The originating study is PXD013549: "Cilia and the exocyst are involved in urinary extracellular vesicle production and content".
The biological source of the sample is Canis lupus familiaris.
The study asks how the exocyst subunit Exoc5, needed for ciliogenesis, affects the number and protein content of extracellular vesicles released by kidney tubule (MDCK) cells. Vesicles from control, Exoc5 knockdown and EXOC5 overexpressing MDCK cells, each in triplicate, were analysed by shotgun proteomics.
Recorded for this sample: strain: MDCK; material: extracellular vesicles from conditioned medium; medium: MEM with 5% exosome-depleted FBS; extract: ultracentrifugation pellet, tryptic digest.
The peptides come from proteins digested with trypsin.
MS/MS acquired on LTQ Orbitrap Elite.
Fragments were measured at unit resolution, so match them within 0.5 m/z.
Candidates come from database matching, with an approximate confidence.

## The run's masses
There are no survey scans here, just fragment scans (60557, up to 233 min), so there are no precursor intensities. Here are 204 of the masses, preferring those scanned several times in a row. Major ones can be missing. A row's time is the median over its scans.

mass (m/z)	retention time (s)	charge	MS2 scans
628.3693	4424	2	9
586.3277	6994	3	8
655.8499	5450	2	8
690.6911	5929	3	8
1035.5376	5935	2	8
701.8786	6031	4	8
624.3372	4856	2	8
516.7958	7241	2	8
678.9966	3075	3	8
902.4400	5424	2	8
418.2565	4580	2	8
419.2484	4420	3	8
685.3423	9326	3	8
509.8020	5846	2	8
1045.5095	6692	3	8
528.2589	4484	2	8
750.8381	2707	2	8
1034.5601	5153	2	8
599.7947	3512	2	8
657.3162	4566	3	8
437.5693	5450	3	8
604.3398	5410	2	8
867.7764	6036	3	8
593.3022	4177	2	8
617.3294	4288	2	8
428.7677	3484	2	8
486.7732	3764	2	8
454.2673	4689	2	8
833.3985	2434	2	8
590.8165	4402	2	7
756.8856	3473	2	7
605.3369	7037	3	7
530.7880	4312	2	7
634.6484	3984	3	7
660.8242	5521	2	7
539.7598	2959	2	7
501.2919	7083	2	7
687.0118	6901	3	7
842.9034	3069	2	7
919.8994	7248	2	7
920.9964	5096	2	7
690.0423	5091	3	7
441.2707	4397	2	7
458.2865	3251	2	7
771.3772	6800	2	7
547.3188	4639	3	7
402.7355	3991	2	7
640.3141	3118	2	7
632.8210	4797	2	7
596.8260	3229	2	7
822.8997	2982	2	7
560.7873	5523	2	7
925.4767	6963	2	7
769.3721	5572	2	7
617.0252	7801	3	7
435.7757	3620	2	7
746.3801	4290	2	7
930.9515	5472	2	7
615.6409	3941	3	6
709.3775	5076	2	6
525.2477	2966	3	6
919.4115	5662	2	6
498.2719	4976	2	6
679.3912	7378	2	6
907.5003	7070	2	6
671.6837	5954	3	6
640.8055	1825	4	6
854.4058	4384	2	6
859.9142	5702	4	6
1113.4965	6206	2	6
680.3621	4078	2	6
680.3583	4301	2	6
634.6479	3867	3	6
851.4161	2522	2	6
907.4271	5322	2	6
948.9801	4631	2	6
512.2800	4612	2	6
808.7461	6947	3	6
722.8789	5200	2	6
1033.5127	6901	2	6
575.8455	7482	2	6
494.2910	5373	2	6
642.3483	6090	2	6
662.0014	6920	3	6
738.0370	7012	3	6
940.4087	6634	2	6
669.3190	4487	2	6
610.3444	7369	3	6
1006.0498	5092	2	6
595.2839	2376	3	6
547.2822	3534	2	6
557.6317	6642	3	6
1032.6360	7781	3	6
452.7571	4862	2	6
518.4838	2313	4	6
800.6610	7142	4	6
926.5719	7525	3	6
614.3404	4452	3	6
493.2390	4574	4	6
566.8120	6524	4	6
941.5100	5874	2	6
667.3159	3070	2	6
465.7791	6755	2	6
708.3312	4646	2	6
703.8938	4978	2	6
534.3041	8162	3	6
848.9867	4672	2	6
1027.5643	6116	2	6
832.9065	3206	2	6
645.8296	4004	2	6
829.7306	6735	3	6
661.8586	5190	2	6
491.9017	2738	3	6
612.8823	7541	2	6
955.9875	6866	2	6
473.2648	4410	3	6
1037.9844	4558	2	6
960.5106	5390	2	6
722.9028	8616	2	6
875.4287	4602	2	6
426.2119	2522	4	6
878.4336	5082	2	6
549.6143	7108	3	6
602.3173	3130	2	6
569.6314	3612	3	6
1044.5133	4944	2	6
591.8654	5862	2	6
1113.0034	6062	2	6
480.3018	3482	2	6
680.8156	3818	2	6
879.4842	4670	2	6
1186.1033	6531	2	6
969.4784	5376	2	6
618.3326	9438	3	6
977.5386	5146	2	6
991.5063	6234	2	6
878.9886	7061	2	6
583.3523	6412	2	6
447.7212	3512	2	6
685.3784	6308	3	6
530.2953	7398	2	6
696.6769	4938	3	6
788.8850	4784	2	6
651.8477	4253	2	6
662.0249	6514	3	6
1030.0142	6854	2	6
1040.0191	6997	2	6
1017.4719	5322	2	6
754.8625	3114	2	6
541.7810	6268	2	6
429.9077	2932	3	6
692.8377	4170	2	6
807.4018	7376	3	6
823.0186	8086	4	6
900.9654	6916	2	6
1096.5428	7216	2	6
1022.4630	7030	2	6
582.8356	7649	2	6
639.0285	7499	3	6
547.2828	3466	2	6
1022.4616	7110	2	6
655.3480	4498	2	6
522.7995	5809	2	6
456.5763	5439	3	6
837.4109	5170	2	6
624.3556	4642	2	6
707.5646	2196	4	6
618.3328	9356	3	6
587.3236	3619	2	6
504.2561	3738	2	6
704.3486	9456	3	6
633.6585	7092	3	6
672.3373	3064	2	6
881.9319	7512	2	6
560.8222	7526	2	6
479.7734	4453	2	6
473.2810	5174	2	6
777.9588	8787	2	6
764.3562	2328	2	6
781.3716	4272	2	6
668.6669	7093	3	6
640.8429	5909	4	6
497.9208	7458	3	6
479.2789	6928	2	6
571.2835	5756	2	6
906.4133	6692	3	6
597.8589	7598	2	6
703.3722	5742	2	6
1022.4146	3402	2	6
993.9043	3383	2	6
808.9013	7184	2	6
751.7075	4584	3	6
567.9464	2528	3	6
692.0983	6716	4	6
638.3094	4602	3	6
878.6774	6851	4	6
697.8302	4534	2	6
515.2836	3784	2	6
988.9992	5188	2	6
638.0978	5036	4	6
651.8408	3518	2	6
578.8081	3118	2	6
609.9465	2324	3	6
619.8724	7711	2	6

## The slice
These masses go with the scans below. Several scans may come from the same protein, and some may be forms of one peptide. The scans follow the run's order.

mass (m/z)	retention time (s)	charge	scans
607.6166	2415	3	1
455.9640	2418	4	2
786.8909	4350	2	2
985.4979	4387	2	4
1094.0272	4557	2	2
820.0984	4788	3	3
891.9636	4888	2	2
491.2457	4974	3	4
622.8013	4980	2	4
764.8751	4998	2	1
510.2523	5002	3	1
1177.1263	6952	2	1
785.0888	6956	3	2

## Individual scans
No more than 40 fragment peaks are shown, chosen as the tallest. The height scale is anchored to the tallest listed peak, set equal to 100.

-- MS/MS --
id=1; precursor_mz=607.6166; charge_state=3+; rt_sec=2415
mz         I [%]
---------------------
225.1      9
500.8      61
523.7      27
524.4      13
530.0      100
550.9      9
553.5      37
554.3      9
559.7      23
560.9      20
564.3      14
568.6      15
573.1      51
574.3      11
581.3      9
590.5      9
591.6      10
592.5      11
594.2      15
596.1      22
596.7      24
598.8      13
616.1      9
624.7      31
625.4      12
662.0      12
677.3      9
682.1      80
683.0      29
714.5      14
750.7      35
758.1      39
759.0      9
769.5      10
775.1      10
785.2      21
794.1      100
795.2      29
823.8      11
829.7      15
Candidates, best first:
  YASHDEAFQAEGSRPR	0.99
Source protein: Pleckstrin homology and RhoGEF domain containing G3 (PLEKHG3, A0A8P0T076)
Fragment annotation:
ion	m/z
y9^2+	524.4
y10^2+	559.7
y11^2+	624.7
y12^2+	682.1
y13^2+	750.7
y13^3+	500.8
y14^2+	794.1
y14^3+	530.0
y15^2+	829.7
y15^3+	553.5
b15^2+	823.8

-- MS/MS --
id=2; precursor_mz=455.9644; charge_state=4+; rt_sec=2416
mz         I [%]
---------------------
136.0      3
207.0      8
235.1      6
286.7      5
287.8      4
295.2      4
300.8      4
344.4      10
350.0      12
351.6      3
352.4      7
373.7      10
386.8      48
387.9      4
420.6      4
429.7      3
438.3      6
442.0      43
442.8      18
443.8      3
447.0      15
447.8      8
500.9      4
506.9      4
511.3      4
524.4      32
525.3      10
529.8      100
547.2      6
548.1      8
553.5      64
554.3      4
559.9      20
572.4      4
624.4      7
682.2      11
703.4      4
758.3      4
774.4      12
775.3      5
Same neutral mass as scan 1, at another charge and at about the same time. Recurring here: scan 1's y9^2+, y10^2+, y11^2+, y12^2+, y14^3+ and y15^3+.
Candidates, best first:
  YASHDEAFQAEGSRPR	0.99
Source protein: Pleckstrin homology and RhoGEF domain containing G3 (PLEKHG3, A0A8P0T076)
Fragment annotation:
ion	m/z
y5	572.4
y5^2+	286.7
y7^2+	386.8
y9^2+	524.4
y9^3+	350.0
y10^2+	559.9
y10^3+	373.7
y11^2+	624.4
y12^2+	682.2
y14^3+	529.8
y15^3+	553.5
b2	235.1
b6	703.4
b7	774.4
y8-H2O^2+	442.0
a2	207.0

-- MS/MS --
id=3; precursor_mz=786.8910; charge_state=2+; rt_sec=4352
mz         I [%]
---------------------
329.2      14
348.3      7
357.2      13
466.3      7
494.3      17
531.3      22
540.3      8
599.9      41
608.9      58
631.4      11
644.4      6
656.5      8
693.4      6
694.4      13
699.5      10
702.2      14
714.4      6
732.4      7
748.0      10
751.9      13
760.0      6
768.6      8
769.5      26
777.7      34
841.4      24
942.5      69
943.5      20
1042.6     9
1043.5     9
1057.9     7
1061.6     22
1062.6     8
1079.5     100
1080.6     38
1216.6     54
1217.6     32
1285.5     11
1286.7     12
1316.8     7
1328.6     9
Candidates, best first: no reliable match

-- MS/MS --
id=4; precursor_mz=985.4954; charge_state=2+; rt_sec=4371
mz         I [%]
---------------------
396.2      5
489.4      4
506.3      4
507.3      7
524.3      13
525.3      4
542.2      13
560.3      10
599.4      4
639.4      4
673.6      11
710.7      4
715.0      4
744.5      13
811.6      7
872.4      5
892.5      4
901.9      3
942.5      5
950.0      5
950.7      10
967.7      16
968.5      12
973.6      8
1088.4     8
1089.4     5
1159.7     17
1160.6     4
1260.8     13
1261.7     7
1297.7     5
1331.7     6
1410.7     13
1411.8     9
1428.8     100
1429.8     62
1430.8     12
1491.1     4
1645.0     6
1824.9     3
Candidates, best first:
  APSASQPATADTQAIADQVK	0.99
Source protein: Cystatin B (CSTB, A0A8C0PP51)
Fragment annotation:
ion	m/z
y4	489.4
y5	560.3
y6	673.6
y7	744.5
y8	872.4
y9	973.6
y11	1159.7
y12	1260.8
y13	1331.7
y14	1428.8
y14^2+	715.0
y19^2+	950.0
b6	542.2
b7	639.4
b9	811.6
b14	1297.7
b15	1410.7
y18-H2O^2+	892.5
b5-H2O	396.2
b6-H2O	524.3
y11 13C	1160.6
y12 13C	1261.7
y14 13C	1429.8

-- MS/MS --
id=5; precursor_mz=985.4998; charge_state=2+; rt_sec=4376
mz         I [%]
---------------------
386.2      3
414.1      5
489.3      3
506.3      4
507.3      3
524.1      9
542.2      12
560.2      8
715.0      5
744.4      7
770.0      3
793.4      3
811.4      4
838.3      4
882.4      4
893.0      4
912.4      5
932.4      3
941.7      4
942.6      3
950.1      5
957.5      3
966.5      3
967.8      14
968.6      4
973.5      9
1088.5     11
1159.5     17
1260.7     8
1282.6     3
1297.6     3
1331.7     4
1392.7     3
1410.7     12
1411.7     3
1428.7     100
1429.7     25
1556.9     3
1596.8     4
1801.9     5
The same precursor as scan 4 and at about the same time. Shared peaks include scan 4's y7, y9, y11, y12, y13, y14, y14^2+ and y19^2+.
Candidates, best first:
  APSASQPATADTQAIADQVK	0.99
Source protein: Cystatin B (CSTB, A0A8C0PP51)
Fragment annotation:
ion	m/z
y4	489.3
y5	560.2
y7	744.4
y9	973.5
y10	1088.5
y11	1159.5
y12	1260.7
y13	1331.7
y14	1428.7
y14^2+	715.0
y15	1556.9
y18	1801.9
y19^2+	950.1
b5	414.1
b6	542.2
b9	811.4
b10	882.4
b14	1297.6
b15	1410.7
b17	1596.8
y15-H2O^2+	770.0
b6-H2O	524.1
b9-H2O	793.4
b15-H2O	1392.7
a5	386.2
y14 13C	1429.7

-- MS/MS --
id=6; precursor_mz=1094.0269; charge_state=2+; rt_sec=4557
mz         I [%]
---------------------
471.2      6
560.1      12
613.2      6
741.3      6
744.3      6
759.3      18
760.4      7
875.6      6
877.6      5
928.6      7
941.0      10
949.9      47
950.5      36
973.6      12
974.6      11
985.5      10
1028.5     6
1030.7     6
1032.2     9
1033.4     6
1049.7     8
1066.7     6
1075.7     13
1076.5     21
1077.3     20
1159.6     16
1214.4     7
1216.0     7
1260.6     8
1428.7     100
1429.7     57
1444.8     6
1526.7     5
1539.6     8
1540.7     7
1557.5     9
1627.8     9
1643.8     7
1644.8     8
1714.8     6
Against scan 5, the neutral mass is about 217.05 Da heavier. Shared peaks include scan 5's y5, y7, y9, y11, y12, y14 and y19^2+. Shifted by that mass: that scan's b6 to 759.3 (b8 here), b9 to 1028.5 (b11 here), b15 to 1627.8 (b17 here).
Candidates, best first:
  C[+57.0215]GAPSASQPATADTQAIADQVK	0.90
Source protein: Cystatin B (CSTB, A0A8C0PP51)
Fragment annotation:
ion	m/z
y5	560.1
y7	744.3
y9	973.6
y11	1159.6
y12	1260.6
y14	1428.7
y16	1643.8
y17	1714.8
y19^2+	949.9
y20^2+	985.5
b8	759.3
b11	1028.5
b13	1214.4
b17	1627.8
y4-H2O	471.2
y19-H2O^2+	941.0
b7-H2O	613.2
b8-H2O	741.3
b8 13C	760.4
y14 13C	1429.7
y16 13C	1644.8

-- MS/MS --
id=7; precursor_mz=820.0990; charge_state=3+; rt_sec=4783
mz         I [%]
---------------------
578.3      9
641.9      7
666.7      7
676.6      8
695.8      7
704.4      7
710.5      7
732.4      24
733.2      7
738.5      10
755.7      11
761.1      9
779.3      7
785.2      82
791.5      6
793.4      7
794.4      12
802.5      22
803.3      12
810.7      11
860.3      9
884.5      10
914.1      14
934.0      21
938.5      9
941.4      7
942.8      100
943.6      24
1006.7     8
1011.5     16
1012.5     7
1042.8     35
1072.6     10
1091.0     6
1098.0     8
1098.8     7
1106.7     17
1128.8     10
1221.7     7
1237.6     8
Candidates, best first:
  VFQSLPHENK[+57.0215]PLALSSYQTNK	0.15
  VFQSLPH[+57.0215]ENKPLALSSYQTNK	0.15
  VFQSLPHE[+57.0215]NKPLALSSYQTNK	0.05
Source protein: Cystatin B (CSTB, A0A8C0PP51), if the peptide is right
Fragment annotation for the leading candidate:
ion	m/z
y9	1011.5
y11	1221.7
y13^2+	761.1
y16^2+	942.8
y18^2+	1042.8
y19^2+	1106.7
b8	938.5
b10	1237.6
b15^2+	860.3
b7-H2O	791.5
y9 13C	1012.5

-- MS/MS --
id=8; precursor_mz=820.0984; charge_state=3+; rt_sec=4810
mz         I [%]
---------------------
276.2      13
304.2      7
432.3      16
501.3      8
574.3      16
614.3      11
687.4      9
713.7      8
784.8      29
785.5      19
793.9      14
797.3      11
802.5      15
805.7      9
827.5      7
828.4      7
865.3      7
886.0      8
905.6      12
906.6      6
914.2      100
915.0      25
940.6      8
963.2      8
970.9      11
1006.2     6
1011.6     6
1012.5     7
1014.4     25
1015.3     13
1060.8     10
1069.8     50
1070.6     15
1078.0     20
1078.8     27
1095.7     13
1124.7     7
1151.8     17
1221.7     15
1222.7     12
Candidates, best first:
  [+57.0215]-VFQSLPHENKPLALSSYQTNK	0.90
Source protein: Cystatin B (CSTB, A0A8C0PP51)
Fragment annotation:
ion	m/z
y7	827.5
y8	940.6
y9	1011.6
y10	1124.7
y11	1221.7
y14^2+	797.3
y15^2+	865.3
y16^2+	914.2
y17^2+	970.9
y18^2+	1014.4
y19^2+	1078.0
y20^2+	1151.8
b2	304.2
b3	432.3
b5-H2O	614.3
a2	276.2
y11 13C	1222.7

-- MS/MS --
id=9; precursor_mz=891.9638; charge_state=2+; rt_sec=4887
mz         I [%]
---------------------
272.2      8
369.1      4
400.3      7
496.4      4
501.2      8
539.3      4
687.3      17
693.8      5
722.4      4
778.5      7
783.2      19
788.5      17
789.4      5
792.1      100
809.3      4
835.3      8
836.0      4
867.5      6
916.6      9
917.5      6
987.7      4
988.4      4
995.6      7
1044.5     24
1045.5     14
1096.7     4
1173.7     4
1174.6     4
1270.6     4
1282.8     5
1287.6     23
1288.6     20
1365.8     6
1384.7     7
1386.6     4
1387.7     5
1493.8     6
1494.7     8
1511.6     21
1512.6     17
Candidates, best first:
  LSPVVNEGAQTWTQPR	0.99
Source protein: Na(+)/H(+) exchange regulatory cofactor NHE-RF3 (PDZK1, A0A8P0T5C8)
Fragment annotation:
ion	m/z
y2	272.2
y3	400.3
y4	501.2
y5	687.3
y6	788.5
y7	916.6
y8	987.7
y9	1044.5
y10	1173.7
y11	1287.6
y12	1386.6
y12^2+	693.8
y14^2+	792.1
y15^2+	835.3
b5	496.4
b9	867.5
b10	995.6
b11	1096.7
b12	1282.8
b14	1511.6
y11-NH3	1270.6
y14-H2O^2+	783.2
b7-NH3	722.4
b8-H2O	778.5
b13-H2O	1365.8
b14-H2O	1493.8
b14-NH3	1494.7
a4	369.1
y6 13C	789.4
y7 13C	917.5
y9 13C	1045.5
y11 13C	1288.6
b14 13C	1512.6

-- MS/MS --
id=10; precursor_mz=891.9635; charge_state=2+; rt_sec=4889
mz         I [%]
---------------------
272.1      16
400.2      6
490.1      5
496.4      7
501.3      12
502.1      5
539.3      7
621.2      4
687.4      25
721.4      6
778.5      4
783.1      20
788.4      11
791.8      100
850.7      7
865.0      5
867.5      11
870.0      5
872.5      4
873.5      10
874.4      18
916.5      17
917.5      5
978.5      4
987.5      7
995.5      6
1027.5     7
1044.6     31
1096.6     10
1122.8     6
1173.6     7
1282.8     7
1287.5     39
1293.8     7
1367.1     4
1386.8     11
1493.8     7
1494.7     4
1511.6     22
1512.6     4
Same precursor as scan 9 and at about the same time. Recurring here: that scan's y6, y7, y8, y9, y10, y11, y12 and y14^2+.
Candidates, best first:
  LSPVVNEGAQTWTQPR	0.99
Source protein: Na(+)/H(+) exchange regulatory cofactor NHE-RF3 (PDZK1, A0A8P0T5C8)
Fragment annotation:
ion	m/z
y2	272.1
y3	400.2
y4	501.3
y5	687.4
y6	788.4
y7	916.5
y8	987.5
y9	1044.6
y10	1173.6
y11	1287.5
y12	1386.8
y14^2+	791.8
b5	496.4
b9	867.5
b10	995.5
b11	1096.6
b12	1282.8
b14	1511.6
y9-NH3	1027.5
y14-H2O^2+	783.1
b7-H2O	721.4
b8-H2O	778.5
b10-NH3	978.5
b14-H2O	1493.8
y7 13C	917.5
b14 13C	1512.6

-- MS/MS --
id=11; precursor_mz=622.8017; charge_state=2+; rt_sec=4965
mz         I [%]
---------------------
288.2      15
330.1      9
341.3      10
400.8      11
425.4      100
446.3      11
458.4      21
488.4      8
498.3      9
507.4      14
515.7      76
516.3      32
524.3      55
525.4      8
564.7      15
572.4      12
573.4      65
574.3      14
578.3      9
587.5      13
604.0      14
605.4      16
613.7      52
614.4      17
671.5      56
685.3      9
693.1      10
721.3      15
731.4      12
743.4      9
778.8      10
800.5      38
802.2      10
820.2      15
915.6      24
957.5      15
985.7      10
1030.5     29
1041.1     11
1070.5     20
Candidates, best first:
  VDDDEFVHLR	0.99
Source protein: Cystatin B (CSTB, A0A8C0PP51)
Fragment annotation:
ion	m/z
y2	288.2
y3	425.4
y4	524.3
y5	671.5
y6	800.5
y6^2+	400.8
y7	915.6
y7^2+	458.4
y8	1030.5
y8^2+	515.7
y9^2+	573.4
b3	330.1
b6	721.3
b7	820.2
b8	957.5
b9	1070.5
precursor-H2O^2+	613.7
y4 13C	525.4

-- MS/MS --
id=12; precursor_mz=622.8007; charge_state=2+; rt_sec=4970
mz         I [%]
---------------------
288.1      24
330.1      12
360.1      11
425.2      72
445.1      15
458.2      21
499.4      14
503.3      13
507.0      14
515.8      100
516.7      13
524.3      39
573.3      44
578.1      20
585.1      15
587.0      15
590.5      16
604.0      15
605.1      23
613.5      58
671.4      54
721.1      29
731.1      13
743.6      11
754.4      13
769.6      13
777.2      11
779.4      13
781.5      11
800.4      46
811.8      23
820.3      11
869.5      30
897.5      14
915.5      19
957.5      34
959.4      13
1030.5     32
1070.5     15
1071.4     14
The same precursor as scan 11 and at about the same time. The peaks in common include that scan's y4, y5, y6, y7, y7^2+, y8, y8^2+ and y9^2+.
Candidates, best first:
  VDDDEFVHLR	0.99
Source protein: Cystatin B (CSTB, A0A8C0PP51)
Fragment annotation:
ion	m/z
y2	288.1
y3	425.2
y4	524.3
y5	671.4
y6	800.4
y7	915.5
y7^2+	458.2
y8	1030.5
y8^2+	515.8
y9^2+	573.3
b3	330.1
b4	445.1
b6	721.1
b7	820.3
b8	957.5
b9	1070.5
precursor-H2O^2+	613.5

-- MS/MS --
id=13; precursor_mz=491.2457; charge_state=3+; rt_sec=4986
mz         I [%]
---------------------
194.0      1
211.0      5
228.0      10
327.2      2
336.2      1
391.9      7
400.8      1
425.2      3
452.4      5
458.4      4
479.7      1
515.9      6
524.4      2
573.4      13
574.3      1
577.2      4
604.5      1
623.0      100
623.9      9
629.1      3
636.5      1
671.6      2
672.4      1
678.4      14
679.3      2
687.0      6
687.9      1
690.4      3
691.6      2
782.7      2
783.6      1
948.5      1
Candidates, best first:
  VQVDDDEFVHLR	0.99
Source protein: Cystatin B (CSTB, A0A8C0PP51)
Fragment annotation:
ion	m/z
y9^2+	573.4
y10^2+	623.0
y11^2+	687.0
b2	228.0
y6-H2O^2+	391.9
b2-NH3	211.0

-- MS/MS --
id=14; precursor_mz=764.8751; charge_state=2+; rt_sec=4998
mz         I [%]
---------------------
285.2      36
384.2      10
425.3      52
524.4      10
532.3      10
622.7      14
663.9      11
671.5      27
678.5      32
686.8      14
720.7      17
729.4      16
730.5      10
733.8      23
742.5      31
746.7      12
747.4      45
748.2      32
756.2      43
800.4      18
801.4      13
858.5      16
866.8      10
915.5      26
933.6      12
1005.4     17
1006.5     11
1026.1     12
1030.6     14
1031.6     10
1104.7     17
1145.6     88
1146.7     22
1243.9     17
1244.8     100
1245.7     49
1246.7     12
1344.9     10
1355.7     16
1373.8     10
Against scan 11, the neutral mass is about 284.15 Da heavier. The peaks in common include scan 11's y3, y4, y5, y6, y7 and y8. Shifted by that mass: that scan's b6 to 1005.4 (b8 here), b7 to 1104.7 (b9 here).
Candidates, best first:
  [+57.0215]-VQVDDDEFVHLR	0.85
Source protein: Cystatin B (CSTB, A0A8C0PP51)
Fragment annotation:
ion	m/z
y3	425.3
y4	524.4
y5	671.5
y6	800.4
y7	915.5
y8	1030.6
y9	1145.6
y10	1244.8
y11^2+	686.8
b2	285.2
b3	384.2
b6	729.4
b7	858.5
b8	1005.4
b9	1104.7
y11-NH3	1355.7
precursor-H2O^2+	756.2
b8 13C	1006.5
y8 13C	1031.6
y9 13C	1146.7
y10 13C	1245.7

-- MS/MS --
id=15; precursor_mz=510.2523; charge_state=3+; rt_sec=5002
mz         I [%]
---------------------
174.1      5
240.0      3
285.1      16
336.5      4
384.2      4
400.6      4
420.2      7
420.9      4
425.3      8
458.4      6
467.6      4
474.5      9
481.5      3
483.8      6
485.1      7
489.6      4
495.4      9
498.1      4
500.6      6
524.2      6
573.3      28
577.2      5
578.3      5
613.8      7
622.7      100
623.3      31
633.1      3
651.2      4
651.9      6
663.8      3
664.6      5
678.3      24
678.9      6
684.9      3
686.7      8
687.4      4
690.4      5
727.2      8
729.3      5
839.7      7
Same neutral mass as scan 14, in a different charge state and at about the same time. The peaks in common include scan 14's b2, b3, b6, y3, y4 and y11^2+.
Candidates, best first:
  [+57.0215]-VQVDDDEFVHLR	0.85
Source protein: Cystatin B (CSTB, A0A8C0PP51)
Fragment annotation:
ion	m/z
y3	425.3
y4	524.2
y6^2+	400.6
y9^2+	573.3
y10^2+	622.7
y11^2+	686.7
b2	285.1
b3	384.2
b6	729.3

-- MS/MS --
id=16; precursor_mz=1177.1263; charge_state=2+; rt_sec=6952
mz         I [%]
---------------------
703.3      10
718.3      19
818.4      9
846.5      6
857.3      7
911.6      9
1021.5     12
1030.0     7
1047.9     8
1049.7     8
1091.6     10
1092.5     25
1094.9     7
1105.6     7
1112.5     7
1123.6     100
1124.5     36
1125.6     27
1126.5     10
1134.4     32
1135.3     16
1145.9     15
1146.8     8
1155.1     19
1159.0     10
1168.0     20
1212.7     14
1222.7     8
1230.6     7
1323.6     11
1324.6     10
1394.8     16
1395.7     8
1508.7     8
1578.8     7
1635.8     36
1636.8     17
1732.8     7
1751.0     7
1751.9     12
Candidates, best first:
  TPIGSFN[+0.9840]GALATVPAHDLGSSVIK	0.98
Source protein: Acetyl-CoA acetyltransferase 2 (ACAT2, A0A8C0NFX7)
Fragment annotation:
ion	m/z
y7	703.3
y8	818.4
y11	1123.6
y12	1222.7
y13	1323.6
y14	1394.8
y16	1578.8
y17	1635.8
y18	1751.0
y21^2+	1021.5
b7	718.3
b9	846.5
b13	1230.6
y11-H2O	1105.6
y18-H2O	1732.8
precursor-H2O^2+	1168.0
y11 13C	1124.5
y13 13C	1324.6
y14 13C	1395.7
y17 13C	1636.8

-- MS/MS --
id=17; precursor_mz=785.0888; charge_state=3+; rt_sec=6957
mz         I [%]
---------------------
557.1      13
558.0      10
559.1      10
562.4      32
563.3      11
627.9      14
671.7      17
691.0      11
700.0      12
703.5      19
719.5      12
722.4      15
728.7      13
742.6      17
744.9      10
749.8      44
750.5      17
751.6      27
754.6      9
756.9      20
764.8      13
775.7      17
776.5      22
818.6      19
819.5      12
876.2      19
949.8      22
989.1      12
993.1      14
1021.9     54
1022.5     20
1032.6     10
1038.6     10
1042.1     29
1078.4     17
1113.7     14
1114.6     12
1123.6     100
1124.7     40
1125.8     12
Same neutral mass as scan 16, in a different charge state and at about the same time. Recurring here: scan 16's y7, y11 and y21^2+.
Candidates, best first:
  TPIGSFN[+0.9840]GALATVPAHDLGSSVIK	0.75
Source protein: Acetyl-CoA acetyltransferase 2 (ACAT2, A0A8C0NFX7), if the peptide is right
Fragment annotation:
ion	m/z
y7	703.5
y11	1123.6
y11^2+	562.4
y15^2+	754.6
y18^2+	876.2
y19^2+	949.8
y20^2+	993.1
y21^2+	1021.9
y22^2+	1078.4
b15^2+	700.0
y8 or y17^2+	818.6
y11 13C	1124.7

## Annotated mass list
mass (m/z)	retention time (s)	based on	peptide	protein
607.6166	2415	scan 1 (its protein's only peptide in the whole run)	YASHDEAFQAEGSRPR	PLEKHG3 (rests on one peptide)
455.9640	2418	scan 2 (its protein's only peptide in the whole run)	YASHDEAFQAEGSRPR	PLEKHG3 (rests on one peptide)
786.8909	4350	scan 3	no label	-
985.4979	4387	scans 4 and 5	APSASQPATADTQAIADQVK	CSTB
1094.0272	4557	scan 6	C[+57.0215]GAPSASQPATADTQAIADQVK	CSTB
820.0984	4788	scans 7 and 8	[+57.0215]-VFQSLPHENKPLALSSYQTNK	CSTB
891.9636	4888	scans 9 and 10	LSPVVNEGAQTWTQPR	PDZK1
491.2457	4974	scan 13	VQVDDDEFVHLR	CSTB
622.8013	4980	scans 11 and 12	VDDDEFVHLR	CSTB
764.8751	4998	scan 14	[+57.0215]-VQVDDDEFVHLR	CSTB
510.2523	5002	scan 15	[+57.0215]-VQVDDDEFVHLR	CSTB
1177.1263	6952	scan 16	TPIGSFN[+0.9840]GALATVPAHDLGSSVIK	ACAT2
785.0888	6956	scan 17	TPIGSFN[+0.9840]GALATVPAHDLGSSVIK (uncertain)	ACAT2, if the peptide is right

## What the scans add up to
- Scans 4, 5, 6, 8, 11, 12, 13, 14 and 15: 5 peptides of Cystatin B (CSTB, A0A8C0PP51). These scans cover residues 3-24 and 57-89 of its 98 residues. Scan 7 may belong here too.